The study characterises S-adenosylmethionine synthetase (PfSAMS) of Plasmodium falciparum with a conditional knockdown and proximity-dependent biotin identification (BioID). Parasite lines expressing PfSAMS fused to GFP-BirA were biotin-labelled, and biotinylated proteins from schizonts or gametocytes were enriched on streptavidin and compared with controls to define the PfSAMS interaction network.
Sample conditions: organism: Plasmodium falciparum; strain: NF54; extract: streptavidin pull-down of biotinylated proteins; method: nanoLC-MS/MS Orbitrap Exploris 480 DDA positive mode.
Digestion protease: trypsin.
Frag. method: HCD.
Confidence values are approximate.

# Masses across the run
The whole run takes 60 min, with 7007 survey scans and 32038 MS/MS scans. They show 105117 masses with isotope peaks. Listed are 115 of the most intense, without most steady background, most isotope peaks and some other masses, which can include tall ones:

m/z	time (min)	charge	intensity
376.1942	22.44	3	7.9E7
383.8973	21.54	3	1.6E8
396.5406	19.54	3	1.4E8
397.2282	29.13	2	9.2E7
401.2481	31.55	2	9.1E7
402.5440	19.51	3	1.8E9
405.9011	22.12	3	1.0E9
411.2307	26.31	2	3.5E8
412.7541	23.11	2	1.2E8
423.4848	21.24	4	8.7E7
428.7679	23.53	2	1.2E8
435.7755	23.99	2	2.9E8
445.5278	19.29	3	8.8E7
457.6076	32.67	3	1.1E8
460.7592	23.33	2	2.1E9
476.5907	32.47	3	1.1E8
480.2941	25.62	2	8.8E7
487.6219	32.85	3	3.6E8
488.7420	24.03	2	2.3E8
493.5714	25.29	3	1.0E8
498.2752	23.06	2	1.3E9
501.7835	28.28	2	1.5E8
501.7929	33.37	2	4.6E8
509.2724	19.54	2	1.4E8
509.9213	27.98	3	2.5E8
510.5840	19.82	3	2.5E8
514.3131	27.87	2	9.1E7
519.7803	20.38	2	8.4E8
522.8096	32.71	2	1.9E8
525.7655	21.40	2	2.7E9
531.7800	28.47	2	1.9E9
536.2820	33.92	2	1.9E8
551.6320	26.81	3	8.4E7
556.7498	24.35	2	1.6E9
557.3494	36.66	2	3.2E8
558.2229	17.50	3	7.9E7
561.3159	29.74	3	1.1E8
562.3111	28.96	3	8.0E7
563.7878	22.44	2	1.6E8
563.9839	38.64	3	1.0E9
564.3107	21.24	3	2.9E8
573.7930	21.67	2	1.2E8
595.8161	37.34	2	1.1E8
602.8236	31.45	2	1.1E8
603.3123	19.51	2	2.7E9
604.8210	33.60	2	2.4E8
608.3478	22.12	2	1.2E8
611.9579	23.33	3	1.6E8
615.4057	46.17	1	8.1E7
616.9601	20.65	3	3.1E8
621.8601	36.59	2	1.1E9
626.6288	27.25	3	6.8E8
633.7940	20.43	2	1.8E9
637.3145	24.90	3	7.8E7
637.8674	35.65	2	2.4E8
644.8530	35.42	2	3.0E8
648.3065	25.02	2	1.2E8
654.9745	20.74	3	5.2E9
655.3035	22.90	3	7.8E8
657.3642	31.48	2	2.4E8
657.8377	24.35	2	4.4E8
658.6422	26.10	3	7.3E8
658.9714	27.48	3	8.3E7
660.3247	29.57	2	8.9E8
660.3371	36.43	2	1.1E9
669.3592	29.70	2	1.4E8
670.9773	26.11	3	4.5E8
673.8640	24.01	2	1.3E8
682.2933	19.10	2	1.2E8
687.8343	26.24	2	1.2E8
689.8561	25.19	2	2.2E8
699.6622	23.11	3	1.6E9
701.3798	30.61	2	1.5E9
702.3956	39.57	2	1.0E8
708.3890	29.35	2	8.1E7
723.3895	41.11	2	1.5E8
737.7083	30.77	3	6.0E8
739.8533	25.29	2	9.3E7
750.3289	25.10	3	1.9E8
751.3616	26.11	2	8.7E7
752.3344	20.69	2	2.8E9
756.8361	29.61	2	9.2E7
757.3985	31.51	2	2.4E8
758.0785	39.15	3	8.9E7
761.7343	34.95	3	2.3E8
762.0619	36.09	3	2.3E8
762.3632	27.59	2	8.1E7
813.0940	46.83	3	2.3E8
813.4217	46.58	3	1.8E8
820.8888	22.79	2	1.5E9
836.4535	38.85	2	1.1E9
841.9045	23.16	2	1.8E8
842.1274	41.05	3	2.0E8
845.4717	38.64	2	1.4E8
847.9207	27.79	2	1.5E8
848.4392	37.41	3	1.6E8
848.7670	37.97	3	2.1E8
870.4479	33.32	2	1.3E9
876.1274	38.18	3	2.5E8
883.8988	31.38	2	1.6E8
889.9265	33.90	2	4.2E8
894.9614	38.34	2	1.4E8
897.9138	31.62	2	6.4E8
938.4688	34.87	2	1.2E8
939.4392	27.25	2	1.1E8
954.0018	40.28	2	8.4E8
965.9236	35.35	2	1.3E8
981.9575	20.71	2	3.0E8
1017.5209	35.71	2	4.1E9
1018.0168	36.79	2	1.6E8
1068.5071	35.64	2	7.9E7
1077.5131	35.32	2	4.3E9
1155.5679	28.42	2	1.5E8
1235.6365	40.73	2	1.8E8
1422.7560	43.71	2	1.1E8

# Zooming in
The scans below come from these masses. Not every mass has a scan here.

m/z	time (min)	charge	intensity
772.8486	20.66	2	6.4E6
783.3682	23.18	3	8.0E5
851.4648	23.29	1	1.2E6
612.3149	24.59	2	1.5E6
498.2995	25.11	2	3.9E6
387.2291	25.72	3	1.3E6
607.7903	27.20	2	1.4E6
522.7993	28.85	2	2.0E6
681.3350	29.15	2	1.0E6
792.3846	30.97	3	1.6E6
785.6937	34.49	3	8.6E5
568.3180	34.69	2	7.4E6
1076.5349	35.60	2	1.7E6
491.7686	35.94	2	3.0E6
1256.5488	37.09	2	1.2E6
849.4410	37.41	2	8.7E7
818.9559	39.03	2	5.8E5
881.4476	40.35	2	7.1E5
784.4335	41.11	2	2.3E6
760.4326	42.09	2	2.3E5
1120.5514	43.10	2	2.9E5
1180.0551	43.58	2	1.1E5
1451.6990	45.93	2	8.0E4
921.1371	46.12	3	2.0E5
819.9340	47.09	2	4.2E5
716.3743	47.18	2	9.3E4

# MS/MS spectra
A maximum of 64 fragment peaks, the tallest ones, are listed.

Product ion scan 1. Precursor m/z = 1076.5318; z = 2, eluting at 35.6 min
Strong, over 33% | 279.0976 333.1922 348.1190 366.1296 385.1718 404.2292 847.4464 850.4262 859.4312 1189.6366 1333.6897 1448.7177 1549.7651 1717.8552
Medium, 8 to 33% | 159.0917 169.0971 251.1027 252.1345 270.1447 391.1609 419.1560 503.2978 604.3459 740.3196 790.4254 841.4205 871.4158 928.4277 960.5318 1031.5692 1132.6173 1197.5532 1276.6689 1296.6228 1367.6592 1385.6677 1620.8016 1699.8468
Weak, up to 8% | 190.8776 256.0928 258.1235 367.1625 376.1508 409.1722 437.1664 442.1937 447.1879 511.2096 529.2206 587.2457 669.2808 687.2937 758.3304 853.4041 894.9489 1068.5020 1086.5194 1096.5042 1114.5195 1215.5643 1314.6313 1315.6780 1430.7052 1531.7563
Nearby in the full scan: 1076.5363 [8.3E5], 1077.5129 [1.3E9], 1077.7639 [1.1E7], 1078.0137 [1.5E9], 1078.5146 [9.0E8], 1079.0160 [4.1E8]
Best match: unidentified
Seems to contain ions of: YDSAPATDGSGTALGWTVAWK/2 at m/z 1077.51, with b(2) 279.10, y(2) 333.19, b(3) 366.13, y(3) 404.23, b(4) 437.17, y(4) 503.30, y(5) 604.35, y(6) 790.43, y(7) 847.45, y(8) 960.53, y(9) 1031.57, y(10) 1132.62, y(11) 1189.64, y(12) 1276.67, y(13) 1333.69, y(14) 1448.72, y(15) 1549.77, y(16) 1620.80, y(17) 1717.86

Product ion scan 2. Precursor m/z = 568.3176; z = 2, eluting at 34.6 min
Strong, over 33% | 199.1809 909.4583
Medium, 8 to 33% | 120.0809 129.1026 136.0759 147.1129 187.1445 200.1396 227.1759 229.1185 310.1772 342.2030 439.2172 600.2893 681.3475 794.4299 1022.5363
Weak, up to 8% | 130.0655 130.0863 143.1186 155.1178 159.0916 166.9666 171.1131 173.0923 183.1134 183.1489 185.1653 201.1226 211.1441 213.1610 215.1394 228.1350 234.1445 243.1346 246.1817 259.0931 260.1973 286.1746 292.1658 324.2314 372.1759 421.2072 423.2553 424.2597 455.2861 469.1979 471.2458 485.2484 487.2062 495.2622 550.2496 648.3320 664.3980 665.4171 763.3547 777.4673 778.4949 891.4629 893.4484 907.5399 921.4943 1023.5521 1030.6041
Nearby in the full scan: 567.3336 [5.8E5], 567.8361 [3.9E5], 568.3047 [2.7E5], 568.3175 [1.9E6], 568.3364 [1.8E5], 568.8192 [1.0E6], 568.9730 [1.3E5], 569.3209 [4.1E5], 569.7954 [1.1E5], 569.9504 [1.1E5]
Best match: LIDLLEEYK
Est. probability: 99%
Labelled peaks:
  147.11 y(1)
  310.18 y(2)
  439.22 y(3)
  681.35 y(5)
  794.43 y(6)
  909.46 y(7)
  1022.54 y(8)
  227.18 b(2)
  342.20 b(3)
  455.29 b(4)
  129.10 y(1)-H2O
  130.09 y(1)-NH3
  292.17 y(2)-H2O
  421.21 y(3)-H2O
  550.25 y(4)-H2O
  199.18 a(2)
  201.12 ID-CO internal
  215.14 LE-CO internal
  229.12 ID internal
  243.13 LE internal
  259.09 EE internal
  372.18 LEE internal
  471.25 DLLE internal
  136.08 Y immonium

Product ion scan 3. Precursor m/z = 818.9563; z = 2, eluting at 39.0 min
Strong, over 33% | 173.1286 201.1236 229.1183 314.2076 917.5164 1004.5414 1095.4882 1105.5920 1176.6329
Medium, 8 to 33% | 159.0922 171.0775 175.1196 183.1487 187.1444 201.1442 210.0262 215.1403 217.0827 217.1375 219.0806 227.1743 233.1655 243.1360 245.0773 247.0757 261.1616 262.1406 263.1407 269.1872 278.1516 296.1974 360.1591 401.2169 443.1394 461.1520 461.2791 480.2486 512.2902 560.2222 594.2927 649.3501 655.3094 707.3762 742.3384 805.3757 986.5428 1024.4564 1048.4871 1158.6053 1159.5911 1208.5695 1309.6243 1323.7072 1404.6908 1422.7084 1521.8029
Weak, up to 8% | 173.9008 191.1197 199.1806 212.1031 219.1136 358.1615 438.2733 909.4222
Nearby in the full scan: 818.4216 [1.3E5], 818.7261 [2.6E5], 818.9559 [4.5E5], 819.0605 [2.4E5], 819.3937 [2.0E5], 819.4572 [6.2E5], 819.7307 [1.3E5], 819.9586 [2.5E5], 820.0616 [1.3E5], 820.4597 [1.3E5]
Best match: SLLFATSPIINTTMK
Est. probability: 99%
Labelled peaks:
  278.15 y(2)
  480.25 y(4)
  594.29 y(5)
  707.38 y(6)
  917.52 y(8)
  1004.54 y(9)
  1105.59 y(10)
  1176.63 y(11)
  1323.71 y(12)
  201.12 b(2)
  314.21 b(3)
  461.28 b(4)
  986.54 y(9)-H2O
  296.20 b(3)-H2O
  173.13 a(2)
  191.12 FA-CO internal
  199.18 LL-CO internal
  219.11 FA internal
  227.17 LL internal
  233.17 LF-CO internal
  261.16 LF internal
  438.27 PIIN internal

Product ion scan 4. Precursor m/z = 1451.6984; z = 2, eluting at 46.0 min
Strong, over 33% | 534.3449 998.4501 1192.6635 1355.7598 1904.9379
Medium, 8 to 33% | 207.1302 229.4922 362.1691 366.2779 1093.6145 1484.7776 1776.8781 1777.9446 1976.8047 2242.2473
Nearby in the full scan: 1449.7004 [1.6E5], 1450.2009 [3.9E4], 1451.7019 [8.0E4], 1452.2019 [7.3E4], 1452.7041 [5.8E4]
Best match: IGLHLPDLSFVYEEYQPTYVNEEF
Est. probability: 90%
Labelled peaks:
  998.45 y(8)
  534.34 b(5)
  1093.61 b(10)
  1192.66 b(11)
  1355.76 b(12)
  1484.78 b(13)
  1776.88 b(15)
  1904.94 b(16)
  362.17 PTY internal

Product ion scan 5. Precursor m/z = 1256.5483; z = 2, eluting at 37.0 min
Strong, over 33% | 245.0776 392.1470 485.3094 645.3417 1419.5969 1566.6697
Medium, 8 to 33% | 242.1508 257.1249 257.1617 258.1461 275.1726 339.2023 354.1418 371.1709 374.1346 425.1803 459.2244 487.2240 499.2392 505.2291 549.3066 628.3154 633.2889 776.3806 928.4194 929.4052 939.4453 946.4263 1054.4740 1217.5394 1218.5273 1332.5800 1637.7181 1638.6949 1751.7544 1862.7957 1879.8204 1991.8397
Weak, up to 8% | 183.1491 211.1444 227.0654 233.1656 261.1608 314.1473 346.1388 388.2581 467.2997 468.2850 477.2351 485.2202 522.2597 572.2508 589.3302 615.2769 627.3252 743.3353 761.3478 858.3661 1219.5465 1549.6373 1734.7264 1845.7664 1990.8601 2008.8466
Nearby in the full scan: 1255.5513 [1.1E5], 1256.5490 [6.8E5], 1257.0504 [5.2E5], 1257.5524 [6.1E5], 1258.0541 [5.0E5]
Best match: EDFLQQNAFSDYDYMC(+57.02)PLQK
Est. probability: 99%
Labelled peaks:
  275.17 y(2)
  388.26 y(3)
  485.31 y(4)
  645.34 y(5)
  776.38 y(6)
  939.45 y(7)
  1054.47 y(8)
  1217.54 y(9)
  1332.58 y(10)
  1419.60 y(11)
  1566.67 y(12)
  1637.72 y(13)
  1751.75 y(14)
  1879.82 y(15)
  245.08 b(2)
  392.15 b(3)
  505.23 b(4)
  633.29 b(5)
  761.35 b(6)
  946.43 b(8)
  257.16 y(2)-H2O
  258.15 y(2)-NH3
  467.30 y(4)-H2O
  468.29 y(4)-NH3
  628.32 y(5)-NH3
  1549.64 y(12)-NH3
  1734.73 y(14)-NH3
  1862.80 y(15)-NH3
  1990.86 y(16)-NH3
  227.07 b(2)-H2O
  374.13 b(3)-H2O
  487.22 b(4)-H2O
  615.28 b(5)-H2O
  743.34 b(6)-H2O
  858.37 b(7)-NH3
  928.42 b(8)-H2O
  929.41 b(8)-NH3
  477.24 a(4)
  183.15 PL-CO internal
  211.14 PL internal
  233.17 FL-CO internal
  242.15 LQ internal
  257.12 QQ internal
  261.16 FL internal
  314.15 QNA internal
  339.20 PLQ internal
  371.17 QQN internal
  499.24 C(+57.02)PLQ internal

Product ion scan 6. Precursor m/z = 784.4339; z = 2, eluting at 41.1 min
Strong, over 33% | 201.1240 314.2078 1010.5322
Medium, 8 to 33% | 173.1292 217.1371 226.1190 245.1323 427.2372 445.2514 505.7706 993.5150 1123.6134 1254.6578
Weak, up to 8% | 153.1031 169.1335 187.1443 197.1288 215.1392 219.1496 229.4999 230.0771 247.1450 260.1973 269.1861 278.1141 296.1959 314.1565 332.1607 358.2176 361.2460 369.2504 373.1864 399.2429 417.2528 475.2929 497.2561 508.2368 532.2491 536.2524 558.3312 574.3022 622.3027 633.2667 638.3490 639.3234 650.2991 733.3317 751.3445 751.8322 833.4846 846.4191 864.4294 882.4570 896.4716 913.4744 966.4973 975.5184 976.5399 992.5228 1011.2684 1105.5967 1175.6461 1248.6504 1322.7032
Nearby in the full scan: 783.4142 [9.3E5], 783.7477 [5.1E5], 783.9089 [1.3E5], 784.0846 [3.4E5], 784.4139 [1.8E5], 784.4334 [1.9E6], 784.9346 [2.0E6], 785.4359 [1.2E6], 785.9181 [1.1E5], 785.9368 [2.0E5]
Best match: SLIMIPQFYNTIK
Est. probability: 99%
Labelled peaks:
  260.20 y(2)
  361.25 y(3)
  475.29 y(4)
  638.35 y(5)
  913.47 y(7)
  1010.53 y(8)
  505.77 y(8)++
  1123.61 y(9)
  1254.66 y(10)
  201.12 b(2)
  314.21 b(3)
  445.25 b(4)
  558.33 b(5)
  992.52 y(8)-H2O
  993.52 y(8)-NH3
  497.26 y(8)-NH3++
  1105.60 y(9)-H2O
  296.20 b(3)-H2O
  427.24 b(4)-H2O
  173.13 a(2)
  417.25 a(4)
  187.14 TI-CO internal
  197.13 TI-H2O internal
  215.14 TI internal
  217.14 IM-CO internal
  226.12 PQ internal
  245.13 IM internal
  278.11 YN internal
  358.22 LIM internal
  373.19 PQF internal
  536.25 PQFY internal
  650.30 PQFYN internal
  751.34 PQFYNT internal

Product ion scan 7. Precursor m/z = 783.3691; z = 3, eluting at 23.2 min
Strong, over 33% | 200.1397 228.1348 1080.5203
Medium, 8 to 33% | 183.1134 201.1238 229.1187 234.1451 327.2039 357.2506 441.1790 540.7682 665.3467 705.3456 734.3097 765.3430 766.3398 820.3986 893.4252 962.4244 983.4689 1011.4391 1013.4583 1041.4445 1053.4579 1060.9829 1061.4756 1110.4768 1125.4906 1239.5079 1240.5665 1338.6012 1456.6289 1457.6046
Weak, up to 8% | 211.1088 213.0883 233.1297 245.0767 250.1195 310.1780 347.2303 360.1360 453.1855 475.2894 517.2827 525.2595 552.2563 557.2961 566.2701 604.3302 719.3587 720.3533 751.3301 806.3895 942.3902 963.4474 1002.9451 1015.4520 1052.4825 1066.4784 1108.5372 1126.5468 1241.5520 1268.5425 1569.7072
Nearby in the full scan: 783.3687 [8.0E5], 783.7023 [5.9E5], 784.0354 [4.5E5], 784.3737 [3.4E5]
Best match: NLVNNSHISEC(+57.02)PYTDEQISK
Est. probability: 99%
Labelled peaks:
  234.15 y(2)
  347.23 y(3)
  475.29 y(4)
  604.33 y(5)
  719.36 y(6)
  820.40 y(7)
  983.47 y(8)
  1080.52 y(9)
  540.77 y(9)++
  1240.57 y(10)
  1456.63 y(12)
  1569.71 y(13)
  1011.44 y(17)++
  1060.98 y(18)++
  228.13 b(2)
  327.20 b(3)
  1108.54 b(10)
  1002.95 y(17)-NH3++
  1052.48 y(18)-NH3++
  211.11 b(2)-NH3
  310.18 b(3)-NH3
  200.14 a(2)
  183.11 IS-H2O internal
  201.12 IS internal
  245.08 DE internal
  453.19 NNSH internal
  1061.48 y(18)++ isotope
Looks chimeric with: EVVEGC(+57.02)STGMC(+57.02)PLK/2 at m/z 783.85, with b(2) 229.12, y(3) 357.25, y(4) 517.28, y(6) 705.35, y(7) 806.39, y(8) 893.43, y(9) 1053.46, y(10) 1110.48

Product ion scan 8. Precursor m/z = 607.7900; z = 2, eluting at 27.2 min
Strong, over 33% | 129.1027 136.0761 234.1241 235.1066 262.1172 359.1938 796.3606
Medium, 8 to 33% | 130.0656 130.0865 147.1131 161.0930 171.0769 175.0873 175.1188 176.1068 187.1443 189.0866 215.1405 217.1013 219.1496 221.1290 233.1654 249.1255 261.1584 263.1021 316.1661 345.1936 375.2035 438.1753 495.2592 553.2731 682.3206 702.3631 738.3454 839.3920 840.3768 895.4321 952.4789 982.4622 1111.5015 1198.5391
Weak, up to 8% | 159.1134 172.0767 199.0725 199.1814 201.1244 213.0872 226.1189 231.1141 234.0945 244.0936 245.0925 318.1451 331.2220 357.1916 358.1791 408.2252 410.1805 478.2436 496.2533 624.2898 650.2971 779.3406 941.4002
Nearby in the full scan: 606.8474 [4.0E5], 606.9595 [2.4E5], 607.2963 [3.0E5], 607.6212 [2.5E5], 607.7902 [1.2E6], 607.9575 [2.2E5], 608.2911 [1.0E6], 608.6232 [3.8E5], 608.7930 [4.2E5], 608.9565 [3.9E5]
Best match: DFLTNESFNK
Est. probability: 99%
Labelled peaks:
  147.11 y(1)
  261.16 y(2)
  408.23 y(3)
  495.26 y(4)
  624.29 y(5)
  738.35 y(6)
  839.39 y(7)
  952.48 y(8)
  263.10 b(2)
  129.10 y(1)-H2O
  130.09 y(1)-NH3
  245.09 b(2)-H2O
  358.18 b(3)-H2O
  235.11 a(2)

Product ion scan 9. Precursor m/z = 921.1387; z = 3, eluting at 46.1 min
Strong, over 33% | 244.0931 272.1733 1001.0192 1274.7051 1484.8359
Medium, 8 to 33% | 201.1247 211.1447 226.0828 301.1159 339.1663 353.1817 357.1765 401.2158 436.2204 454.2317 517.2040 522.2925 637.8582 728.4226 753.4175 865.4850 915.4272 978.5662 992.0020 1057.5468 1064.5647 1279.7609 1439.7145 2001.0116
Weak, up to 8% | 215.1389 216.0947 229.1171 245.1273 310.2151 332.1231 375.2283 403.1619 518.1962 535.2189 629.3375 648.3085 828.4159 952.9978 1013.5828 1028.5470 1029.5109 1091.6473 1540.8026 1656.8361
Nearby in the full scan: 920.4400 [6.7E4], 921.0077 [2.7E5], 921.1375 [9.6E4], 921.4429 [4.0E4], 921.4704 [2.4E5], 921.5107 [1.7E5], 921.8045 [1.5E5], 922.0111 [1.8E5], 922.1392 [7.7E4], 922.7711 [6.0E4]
Best match: NADSFILPFTDTC(+57.02)STILHTIIEPR
Est. probability: 99%
Labelled peaks:
  272.17 y(2)
  401.22 y(3)
  728.42 y(6)
  865.49 y(7)
  978.57 y(8)
  1091.65 y(9)
  1279.76 y(11)
  1540.80 y(13)
  828.42 y(14)++
  2001.01 y(17)
  1001.02 y(17)++
  1057.55 y(18)++
  301.12 b(3)
  535.22 b(5)
  648.31 b(6)
  992.00 y(17)-H2O++
  517.20 b(5)-H2O
  518.20 b(5)-NH3

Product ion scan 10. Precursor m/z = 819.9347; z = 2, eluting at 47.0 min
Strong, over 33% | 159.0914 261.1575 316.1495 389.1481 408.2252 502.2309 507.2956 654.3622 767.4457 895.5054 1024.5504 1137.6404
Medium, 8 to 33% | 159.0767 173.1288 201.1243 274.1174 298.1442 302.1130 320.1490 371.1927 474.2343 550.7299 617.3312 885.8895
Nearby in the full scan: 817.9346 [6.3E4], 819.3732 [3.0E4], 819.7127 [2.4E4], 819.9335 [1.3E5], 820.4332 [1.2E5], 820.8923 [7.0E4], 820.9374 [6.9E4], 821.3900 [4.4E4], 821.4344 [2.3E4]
Best match: ISDWLEQLFVFNK
Est. probability: 99%
Labelled peaks:
  261.16 y(2)
  408.23 y(3)
  507.30 y(4)
  654.36 y(5)
  767.45 y(6)
  895.51 y(7)
  1024.55 y(8)
  1137.64 y(9)
  201.12 b(2)
  316.15 b(3)
  502.23 b(4)
  298.14 b(3)-H2O
  173.13 a(2)
  474.23 a(4)
  274.12 DW-CO internal
  302.11 DW internal
  371.19 LEQ internal
  389.15 SDW internal
  159.09 W immonium

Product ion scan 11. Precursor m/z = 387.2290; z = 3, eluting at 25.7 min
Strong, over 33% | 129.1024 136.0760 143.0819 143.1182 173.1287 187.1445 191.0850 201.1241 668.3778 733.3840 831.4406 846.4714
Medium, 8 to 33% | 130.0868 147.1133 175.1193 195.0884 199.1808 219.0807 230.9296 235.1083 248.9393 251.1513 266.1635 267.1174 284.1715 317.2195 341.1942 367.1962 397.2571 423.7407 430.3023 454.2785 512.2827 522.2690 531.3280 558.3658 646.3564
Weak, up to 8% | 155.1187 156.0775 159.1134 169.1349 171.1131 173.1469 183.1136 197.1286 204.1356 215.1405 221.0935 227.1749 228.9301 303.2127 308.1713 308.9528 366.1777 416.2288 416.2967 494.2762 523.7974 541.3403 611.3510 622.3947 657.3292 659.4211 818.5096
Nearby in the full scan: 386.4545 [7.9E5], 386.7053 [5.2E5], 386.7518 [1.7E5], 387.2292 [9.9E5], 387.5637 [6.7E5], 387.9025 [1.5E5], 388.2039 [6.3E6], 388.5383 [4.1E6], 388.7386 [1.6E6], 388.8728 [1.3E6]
Best match: ISLLSDDIKR
Est. probability: 99%
Labelled peaks:
  175.12 y(1)
  303.21 y(2)
  416.30 y(3)
  531.33 y(4)
  266.16 y(4)++
  646.36 y(5)
  733.38 y(6)
  367.20 y(6)++
  846.47 y(7)
  423.74 y(7)++
  523.80 y(9)++
  201.12 b(2)
  183.11 b(2)-H2O
  611.35 b(6)-H2O
  173.13 a(2)

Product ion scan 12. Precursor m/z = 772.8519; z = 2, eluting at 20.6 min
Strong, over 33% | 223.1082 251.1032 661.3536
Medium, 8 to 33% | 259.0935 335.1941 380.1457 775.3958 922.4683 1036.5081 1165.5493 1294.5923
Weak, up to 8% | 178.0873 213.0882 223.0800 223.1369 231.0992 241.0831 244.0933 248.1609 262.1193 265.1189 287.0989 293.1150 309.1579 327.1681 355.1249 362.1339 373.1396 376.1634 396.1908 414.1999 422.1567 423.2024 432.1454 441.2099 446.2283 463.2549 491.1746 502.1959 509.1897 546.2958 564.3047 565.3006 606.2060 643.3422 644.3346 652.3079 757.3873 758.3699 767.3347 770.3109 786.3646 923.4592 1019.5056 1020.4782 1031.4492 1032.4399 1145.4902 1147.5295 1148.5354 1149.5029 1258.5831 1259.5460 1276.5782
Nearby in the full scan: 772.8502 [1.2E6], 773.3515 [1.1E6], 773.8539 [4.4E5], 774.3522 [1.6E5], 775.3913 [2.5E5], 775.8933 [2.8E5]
Best match: SYEENFNPTQSTK
Est. probability: 99%
Labelled peaks:
  248.16 y(2)
  335.19 y(3)
  463.25 y(4)
  564.30 y(5)
  661.35 y(6)
  775.40 y(7)
  922.47 y(8)
  1036.51 y(9)
  1165.55 y(10)
  1294.59 y(11)
  251.10 b(2)
  380.15 b(3)
  509.19 b(4)
  446.23 y(4)-NH3
  546.30 y(5)-H2O
  643.34 y(6)-H2O
  757.39 y(7)-H2O
  758.37 y(7)-NH3
  1147.53 y(10)-H2O
  1148.54 y(10)-NH3
  1276.58 y(11)-H2O
  362.13 b(3)-H2O
  491.17 b(4)-H2O
  606.21 b(5)-NH3
  223.11 a(2)
  231.10 EE-CO internal
  241.08 EE-H2O internal
  244.09 EN internal
  259.09 EE internal
  262.12 NF internal
  265.12 YE-CO internal
  293.12 YE internal
  309.16 PTQ-H2O internal
  327.17 PTQ internal
  355.12 EEN-H2O internal
  373.14 EEN internal
  376.16 NFN internal
  414.20 PTQS internal
  422.16 YEE internal
  441.21 NPTQ internal

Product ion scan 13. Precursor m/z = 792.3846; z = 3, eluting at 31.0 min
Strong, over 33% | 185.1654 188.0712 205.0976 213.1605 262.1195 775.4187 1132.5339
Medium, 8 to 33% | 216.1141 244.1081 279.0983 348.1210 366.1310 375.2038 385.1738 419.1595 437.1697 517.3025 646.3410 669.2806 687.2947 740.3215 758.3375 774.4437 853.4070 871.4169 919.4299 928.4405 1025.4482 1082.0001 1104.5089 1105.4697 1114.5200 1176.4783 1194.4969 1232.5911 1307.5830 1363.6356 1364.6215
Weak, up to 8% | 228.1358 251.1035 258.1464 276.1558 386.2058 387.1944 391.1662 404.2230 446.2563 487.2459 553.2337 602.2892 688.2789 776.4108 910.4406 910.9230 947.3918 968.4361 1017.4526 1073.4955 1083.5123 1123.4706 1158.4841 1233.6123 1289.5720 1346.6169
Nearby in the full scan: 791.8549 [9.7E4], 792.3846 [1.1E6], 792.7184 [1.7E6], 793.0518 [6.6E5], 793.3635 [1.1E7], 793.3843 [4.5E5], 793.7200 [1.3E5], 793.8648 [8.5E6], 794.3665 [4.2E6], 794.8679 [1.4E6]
Best match: LVLNDDNDIMKDDVEELQEK
Est. probability: 99%
Labelled peaks:
  276.16 y(2)
  517.30 y(4)
  646.34 y(5)
  1104.51 y(9)
  1232.59 y(10)
  1363.64 y(11)
  853.41 y(14)++
  910.92 y(15)++
  968.44 y(16)++
  1025.45 y(17)++
  1082.00 y(18)++
  213.16 b(2)
  258.15 y(2)-H2O
  386.21 y(3)-H2O
  387.19 y(3)-NH3
  1346.62 y(11)-NH3
  1073.50 y(18)-NH3++
  185.17 a(2)

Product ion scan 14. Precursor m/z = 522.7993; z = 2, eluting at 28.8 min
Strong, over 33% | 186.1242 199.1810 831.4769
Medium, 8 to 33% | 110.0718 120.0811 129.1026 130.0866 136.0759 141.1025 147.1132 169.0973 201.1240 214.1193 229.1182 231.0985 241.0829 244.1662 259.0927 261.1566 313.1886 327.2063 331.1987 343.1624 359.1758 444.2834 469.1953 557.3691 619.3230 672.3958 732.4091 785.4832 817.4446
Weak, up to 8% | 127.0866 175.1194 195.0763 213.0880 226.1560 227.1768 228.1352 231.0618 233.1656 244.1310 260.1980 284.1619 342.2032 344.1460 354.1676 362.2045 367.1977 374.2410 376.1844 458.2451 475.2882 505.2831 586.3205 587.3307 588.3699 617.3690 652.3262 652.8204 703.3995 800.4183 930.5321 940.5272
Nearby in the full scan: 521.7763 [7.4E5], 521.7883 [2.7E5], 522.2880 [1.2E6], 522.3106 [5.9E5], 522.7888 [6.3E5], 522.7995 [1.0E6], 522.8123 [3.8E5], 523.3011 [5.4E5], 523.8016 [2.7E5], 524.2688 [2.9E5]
Best match: NVVINMLNK
Est. probability: 99%
Labelled peaks:
  147.11 y(1)
  261.16 y(2)
  374.24 y(3)
  505.28 y(4)
  619.32 y(5)
  732.41 y(6)
  831.48 y(7)
  214.12 b(2)
  313.19 b(3)
  129.10 y(1)-H2O
  130.09 y(1)-NH3
  244.13 y(2)-NH3
  186.12 a(2)
  327.21 VIN internal
  359.18 INM internal
  458.25 VINM internal
Looks chimeric with: EELDILSPK/2 at m/z 522.29, with y(2) 244.17, b(2) 259.09, y(3) 331.20, y(4) 444.28, y(5) 557.37, y(6) 672.40, y(7) 785.48

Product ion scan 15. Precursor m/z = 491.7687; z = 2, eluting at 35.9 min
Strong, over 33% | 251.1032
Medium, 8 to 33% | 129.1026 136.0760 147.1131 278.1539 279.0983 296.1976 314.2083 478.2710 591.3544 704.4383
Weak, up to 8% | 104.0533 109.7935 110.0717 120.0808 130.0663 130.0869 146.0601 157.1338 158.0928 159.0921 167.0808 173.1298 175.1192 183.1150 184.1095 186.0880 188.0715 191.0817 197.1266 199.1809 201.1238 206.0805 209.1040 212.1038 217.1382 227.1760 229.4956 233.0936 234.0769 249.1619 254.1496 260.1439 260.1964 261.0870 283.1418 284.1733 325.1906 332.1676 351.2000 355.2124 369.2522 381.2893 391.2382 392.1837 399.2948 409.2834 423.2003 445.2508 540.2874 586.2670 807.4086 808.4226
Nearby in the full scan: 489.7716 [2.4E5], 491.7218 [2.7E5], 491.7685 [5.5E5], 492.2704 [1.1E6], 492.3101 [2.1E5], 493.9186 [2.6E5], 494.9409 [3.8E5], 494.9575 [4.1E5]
Best match: DYLLSLMK
Est. probability: 99%
Labelled peaks:
  147.11 y(1)
  278.15 y(2)
  391.24 y(3)
  478.27 y(4)
  591.35 y(5)
  704.44 y(6)
  279.10 b(2)
  392.18 b(3)
  129.10 y(1)-H2O
  130.09 y(1)-NH3
  260.14 y(2)-H2O
  261.09 b(2)-H2O
  251.10 a(2)
  173.13 LS-CO internal
  183.12 LS-H2O internal
  199.18 LL-CO internal
  201.12 LS internal
  227.18 LL internal
  296.20 LLS-H2O internal
  314.21 LLS internal
  332.17 SLM internal
  445.25 LSLM internal
  104.05 M immonium
  136.08 Y immonium

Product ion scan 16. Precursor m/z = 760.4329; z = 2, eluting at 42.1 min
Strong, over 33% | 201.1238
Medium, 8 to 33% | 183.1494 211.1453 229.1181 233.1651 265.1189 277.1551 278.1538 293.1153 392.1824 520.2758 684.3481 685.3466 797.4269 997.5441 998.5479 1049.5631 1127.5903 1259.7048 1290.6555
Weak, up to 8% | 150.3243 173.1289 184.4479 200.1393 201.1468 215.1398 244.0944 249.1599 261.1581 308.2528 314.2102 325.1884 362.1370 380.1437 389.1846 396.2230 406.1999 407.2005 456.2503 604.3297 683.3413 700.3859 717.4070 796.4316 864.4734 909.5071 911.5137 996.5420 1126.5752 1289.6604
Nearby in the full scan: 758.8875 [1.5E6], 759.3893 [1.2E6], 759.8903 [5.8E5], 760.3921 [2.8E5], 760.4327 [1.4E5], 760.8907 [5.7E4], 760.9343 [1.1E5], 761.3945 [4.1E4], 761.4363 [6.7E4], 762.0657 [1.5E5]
Best match: FIPINAFITLENK
Est. probability: 90%
Labelled peaks:
  604.33 y(5)
  717.41 y(6)
  864.47 y(7)
  1049.56 y(9)
  261.16 b(2)
  1259.70 b(11)
  700.39 y(6)-NH3
  233.17 a(2)
Looks chimeric with: DIYESLLYLEMK/2 at m/z 758.89, with b(2) 229.12, y(2) 278.15, b(3) 392.18, y(4) 520.28, y(5) 683.34, y(7) 909.51, y(8) 996.54

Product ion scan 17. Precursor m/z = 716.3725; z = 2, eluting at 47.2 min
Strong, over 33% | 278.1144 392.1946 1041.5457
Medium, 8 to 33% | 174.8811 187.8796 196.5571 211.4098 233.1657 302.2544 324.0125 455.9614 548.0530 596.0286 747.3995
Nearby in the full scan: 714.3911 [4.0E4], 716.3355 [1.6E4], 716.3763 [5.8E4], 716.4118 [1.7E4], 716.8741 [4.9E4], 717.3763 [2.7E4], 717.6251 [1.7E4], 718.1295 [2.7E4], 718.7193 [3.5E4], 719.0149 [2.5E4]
Best match: YNLFFEILNMK
Est. probability: 85%
Not ruled out: something else, 15%
Labelled peaks:
  392.19 y(3)
  747.40 y(6)
  1041.55 y(8)
  278.11 b(2)

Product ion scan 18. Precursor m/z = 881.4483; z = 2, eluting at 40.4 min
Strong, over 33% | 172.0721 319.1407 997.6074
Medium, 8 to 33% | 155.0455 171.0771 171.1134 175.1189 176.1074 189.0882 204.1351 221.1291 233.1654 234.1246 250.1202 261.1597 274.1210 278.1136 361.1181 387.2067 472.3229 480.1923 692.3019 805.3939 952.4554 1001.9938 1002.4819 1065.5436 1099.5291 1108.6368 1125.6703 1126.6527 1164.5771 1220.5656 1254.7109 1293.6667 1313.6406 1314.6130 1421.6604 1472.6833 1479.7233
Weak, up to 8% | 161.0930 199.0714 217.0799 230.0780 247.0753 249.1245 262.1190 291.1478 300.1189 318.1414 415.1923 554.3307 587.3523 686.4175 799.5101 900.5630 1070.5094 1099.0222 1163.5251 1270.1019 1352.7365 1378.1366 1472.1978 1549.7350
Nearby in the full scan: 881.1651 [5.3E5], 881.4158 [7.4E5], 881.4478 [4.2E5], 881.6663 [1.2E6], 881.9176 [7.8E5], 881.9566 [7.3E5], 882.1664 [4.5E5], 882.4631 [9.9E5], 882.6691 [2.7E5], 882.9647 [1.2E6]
Best match: MDNFEQPTLVDILAR
Est. probability: 99%
Labelled peaks:
  175.12 y(1)
  472.32 y(4)
  587.35 y(5)
  686.42 y(6)
  799.51 y(7)
  900.56 y(8)
  997.61 y(9)
  1125.67 y(10)
  1254.71 y(11)
  247.08 b(2)
  361.12 b(3)
  1108.64 y(10)-NH3
  554.33 y(10)-H2O++

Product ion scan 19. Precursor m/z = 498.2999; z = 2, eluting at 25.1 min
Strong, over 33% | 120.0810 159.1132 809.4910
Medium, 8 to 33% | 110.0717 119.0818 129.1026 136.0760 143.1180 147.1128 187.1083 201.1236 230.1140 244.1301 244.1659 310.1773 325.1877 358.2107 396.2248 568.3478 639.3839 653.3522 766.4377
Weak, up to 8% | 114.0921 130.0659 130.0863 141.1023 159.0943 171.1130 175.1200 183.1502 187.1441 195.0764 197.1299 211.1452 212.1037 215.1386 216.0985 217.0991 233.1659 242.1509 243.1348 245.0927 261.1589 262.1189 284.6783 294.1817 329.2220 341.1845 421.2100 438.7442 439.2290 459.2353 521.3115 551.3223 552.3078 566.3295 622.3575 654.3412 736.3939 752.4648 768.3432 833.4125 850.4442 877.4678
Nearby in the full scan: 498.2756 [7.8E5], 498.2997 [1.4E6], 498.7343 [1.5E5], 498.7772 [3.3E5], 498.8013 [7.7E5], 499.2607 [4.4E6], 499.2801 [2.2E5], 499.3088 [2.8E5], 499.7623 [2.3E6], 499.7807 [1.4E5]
Best match: SVGIAPLNPK
Est. probability: 90%
Labelled peaks:
  147.11 y(1)
  244.17 y(2)
  358.21 y(3)
  568.35 y(5)
  284.68 y(5)++
  639.38 y(6)
  752.46 y(7)
  809.49 y(8)
  187.11 b(2)
  244.13 b(3)
  129.10 y(1)-H2O
  130.09 y(1)-NH3
  341.18 y(3)-NH3
  551.32 y(5)-NH3
  622.36 y(6)-NH3
  159.11 a(2)
  143.12 GI-CO internal
  171.11 GI internal
  183.15 PL-CO internal
  211.15 PL internal
  212.10 NP internal
  242.15 GIA internal
  325.19 PLN internal
  396.22 APLN internal

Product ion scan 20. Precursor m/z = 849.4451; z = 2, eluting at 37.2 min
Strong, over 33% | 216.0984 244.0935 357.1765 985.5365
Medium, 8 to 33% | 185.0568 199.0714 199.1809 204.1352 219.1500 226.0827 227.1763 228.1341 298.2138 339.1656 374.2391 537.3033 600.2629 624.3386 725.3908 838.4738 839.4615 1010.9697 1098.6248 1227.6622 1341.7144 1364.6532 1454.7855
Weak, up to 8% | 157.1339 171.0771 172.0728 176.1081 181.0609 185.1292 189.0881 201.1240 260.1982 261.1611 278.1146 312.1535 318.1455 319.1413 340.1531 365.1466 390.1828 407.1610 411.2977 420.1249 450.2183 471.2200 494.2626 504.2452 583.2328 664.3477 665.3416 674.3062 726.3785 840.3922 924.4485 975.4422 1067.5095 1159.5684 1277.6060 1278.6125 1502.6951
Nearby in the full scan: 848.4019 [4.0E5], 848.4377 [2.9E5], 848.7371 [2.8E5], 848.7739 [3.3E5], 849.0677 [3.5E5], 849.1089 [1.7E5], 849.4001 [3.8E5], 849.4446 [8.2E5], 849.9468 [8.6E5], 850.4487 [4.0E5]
Best match: NEINELFLTSYNIK
Est. probability: 99%
Labelled peaks:
  260.20 y(2)
  374.24 y(3)
  537.30 y(4)
  624.34 y(5)
  725.39 y(6)
  838.47 y(7)
  985.54 y(8)
  1098.62 y(9)
  1227.66 y(10)
  1341.71 y(11)
  1454.79 y(12)
  244.09 b(2)
  357.18 b(3)
  471.22 b(4)
  600.26 b(5)
  226.08 b(2)-H2O
  339.17 b(3)-H2O
  340.15 b(3)-NH3
  583.23 b(5)-NH3
  216.10 a(2)
  171.08 TS-H2O internal
  189.09 TS internal
  228.13 IN internal
  261.16 LF internal
  278.11 YN internal
  365.15 SYN internal
  504.25 NELF internal
Looks chimeric with: LIALLANGEFHSGEQLGETLGMSR/3 at m/z 848.44, with b(2) 227.18, b(3) 298.21, b(4) 411.30, y(6) 664.35, y(13) 1364.65

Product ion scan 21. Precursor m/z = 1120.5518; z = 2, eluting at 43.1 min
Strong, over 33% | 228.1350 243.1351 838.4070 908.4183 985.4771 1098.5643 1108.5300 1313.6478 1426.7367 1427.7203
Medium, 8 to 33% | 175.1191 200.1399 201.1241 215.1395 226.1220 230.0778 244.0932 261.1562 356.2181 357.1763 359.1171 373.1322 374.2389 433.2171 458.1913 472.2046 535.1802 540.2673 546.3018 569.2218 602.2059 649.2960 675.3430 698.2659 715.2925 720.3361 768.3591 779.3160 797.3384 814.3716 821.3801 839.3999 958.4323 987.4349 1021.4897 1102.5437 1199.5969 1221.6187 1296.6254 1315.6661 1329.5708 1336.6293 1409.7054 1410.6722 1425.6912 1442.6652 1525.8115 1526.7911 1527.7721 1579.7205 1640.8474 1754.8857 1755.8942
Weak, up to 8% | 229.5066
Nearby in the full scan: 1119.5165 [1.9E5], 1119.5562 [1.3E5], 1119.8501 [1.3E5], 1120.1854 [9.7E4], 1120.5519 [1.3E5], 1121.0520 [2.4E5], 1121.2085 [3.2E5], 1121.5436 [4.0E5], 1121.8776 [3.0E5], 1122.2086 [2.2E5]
Best match: INEENDVINTLFYEINGSR
Est. probability: 99%
Labelled peaks:
  175.12 y(1)
  433.22 y(4)
  546.30 y(5)
  675.34 y(6)
  838.41 y(7)
  985.48 y(8)
  1098.56 y(9)
  1199.60 y(10)
  1313.65 y(11)
  1426.74 y(12)
  1525.81 y(13)
  1640.85 y(14)
  1754.89 y(15)
  228.14 b(2)
  357.18 b(3)
  715.29 b(6)
  814.37 b(7)
  821.38 y(7)-NH3
  1296.63 y(11)-NH3
  1409.71 y(12)-NH3
  698.27 b(6)-NH3
  797.34 b(7)-NH3
  200.14 a(2)
  215.14 TL internal
  230.08 ND internal
  244.09 NE internal
  458.19 ENDV internal
  1755.89 y(15) isotope
Looks chimeric with: ELIEGTNDDLDNLLNLNEDISISTAC(+57.02)DINK/3 at m/z 1121.21, with b(2) 243.14, y(2) 261.16, b(3) 356.22, y(3) 374.24, y(5) 649.30, y(6) 720.34, y(8) 908.42, b(9) 987.43, y(10) 1108.53, y(11) 1221.62, b(13) 1442.67

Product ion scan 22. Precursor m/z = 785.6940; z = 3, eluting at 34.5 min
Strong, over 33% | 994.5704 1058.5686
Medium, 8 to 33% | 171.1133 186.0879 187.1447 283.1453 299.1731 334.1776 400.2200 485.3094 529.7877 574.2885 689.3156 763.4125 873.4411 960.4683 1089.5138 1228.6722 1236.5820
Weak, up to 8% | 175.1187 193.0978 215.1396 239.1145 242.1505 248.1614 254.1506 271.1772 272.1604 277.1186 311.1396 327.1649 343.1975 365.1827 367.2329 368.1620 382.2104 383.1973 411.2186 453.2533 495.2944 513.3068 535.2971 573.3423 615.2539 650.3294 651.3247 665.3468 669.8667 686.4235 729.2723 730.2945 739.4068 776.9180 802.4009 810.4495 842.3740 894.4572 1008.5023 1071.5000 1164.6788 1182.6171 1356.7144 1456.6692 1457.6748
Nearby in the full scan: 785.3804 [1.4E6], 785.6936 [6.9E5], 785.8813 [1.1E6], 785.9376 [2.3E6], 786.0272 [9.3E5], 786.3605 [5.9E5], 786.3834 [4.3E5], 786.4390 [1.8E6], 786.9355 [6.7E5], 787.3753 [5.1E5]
Best match: THDNFNLYNNNNMLDNFVR
Est. probability: 90%
Labelled peaks:
  175.12 y(1)
  535.30 y(4)
  650.33 y(5)
  763.41 y(6)
  382.21 y(6)++
  894.46 y(7)
  1008.50 y(8)
  1236.58 y(10)
  239.11 b(2)
  615.25 b(5)
  842.37 b(7)
Looks chimeric with: LGYFESAIDYYTK/2 at m/z 785.38, with b(2) 171.11, y(2) 248.16, b(3) 334.18, y(4) 574.29, y(5) 689.32, y(6) 802.40, y(7) 873.44, y(8) 960.47, y(9) 1089.51, y(12) 1456.67

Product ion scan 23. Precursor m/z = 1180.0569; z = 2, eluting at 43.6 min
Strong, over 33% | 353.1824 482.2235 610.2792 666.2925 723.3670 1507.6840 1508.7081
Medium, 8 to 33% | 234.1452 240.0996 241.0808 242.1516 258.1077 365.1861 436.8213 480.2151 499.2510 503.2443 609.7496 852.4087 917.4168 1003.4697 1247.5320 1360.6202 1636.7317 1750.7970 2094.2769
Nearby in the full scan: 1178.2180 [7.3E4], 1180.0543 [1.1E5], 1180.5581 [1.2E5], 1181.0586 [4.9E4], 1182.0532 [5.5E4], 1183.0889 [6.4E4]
Best match: (-17.03)-QLQEQLEFLDESHIWDMSK
Est. probability: 99%
Labelled peaks:
  234.15 y(2)
  365.19 y(3)
  480.22 y(4)
  666.29 y(5)
  1003.47 y(8)
  1247.53 y(10)
  1360.62 y(11)
  1507.68 y(12)
  1636.73 y(13)
  353.18 b(3)
  482.22 b(4)
  610.28 b(5)
  723.37 b(6)
  852.41 b(7)
  240.10 QE-H2O internal
  242.15 LQ internal
  258.11 QE internal
  499.25 LQEQ internal

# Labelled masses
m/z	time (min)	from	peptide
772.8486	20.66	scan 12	SYEENFNPTQSTK
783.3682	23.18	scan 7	NLVNNSHISEC(+57.02)PYTDEQISK
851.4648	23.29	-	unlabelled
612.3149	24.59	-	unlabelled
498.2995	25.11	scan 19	SVGIAPLNPK
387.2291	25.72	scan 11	ISLLSDDIKR
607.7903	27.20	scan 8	DFLTNESFNK
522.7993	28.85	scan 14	NVVINMLNK
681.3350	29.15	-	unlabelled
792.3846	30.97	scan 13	LVLNDDNDIMKDDVEELQEK
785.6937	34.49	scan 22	THDNFNLYNNNNMLDNFVR
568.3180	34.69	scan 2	LIDLLEEYK
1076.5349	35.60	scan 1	unlabelled
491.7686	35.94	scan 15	DYLLSLMK
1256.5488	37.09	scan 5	EDFLQQNAFSDYDYMC(+57.02)PLQK
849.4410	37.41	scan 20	NEINELFLTSYNIK
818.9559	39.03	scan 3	SLLFATSPIINTTMK
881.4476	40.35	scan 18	MDNFEQPTLVDILAR
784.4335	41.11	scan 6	SLIMIPQFYNTIK
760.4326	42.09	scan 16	FIPINAFITLENK
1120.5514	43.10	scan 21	INEENDVINTLFYEINGSR
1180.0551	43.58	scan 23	(-17.03)-QLQEQLEFLDESHIWDMSK
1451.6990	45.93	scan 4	IGLHLPDLSFVYEEYQPTYVNEEF
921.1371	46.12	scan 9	NADSFILPFTDTC(+57.02)STILHTIIEPR
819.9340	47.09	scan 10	ISDWLEQLFVFNK
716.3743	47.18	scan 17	YNLFFEILNMK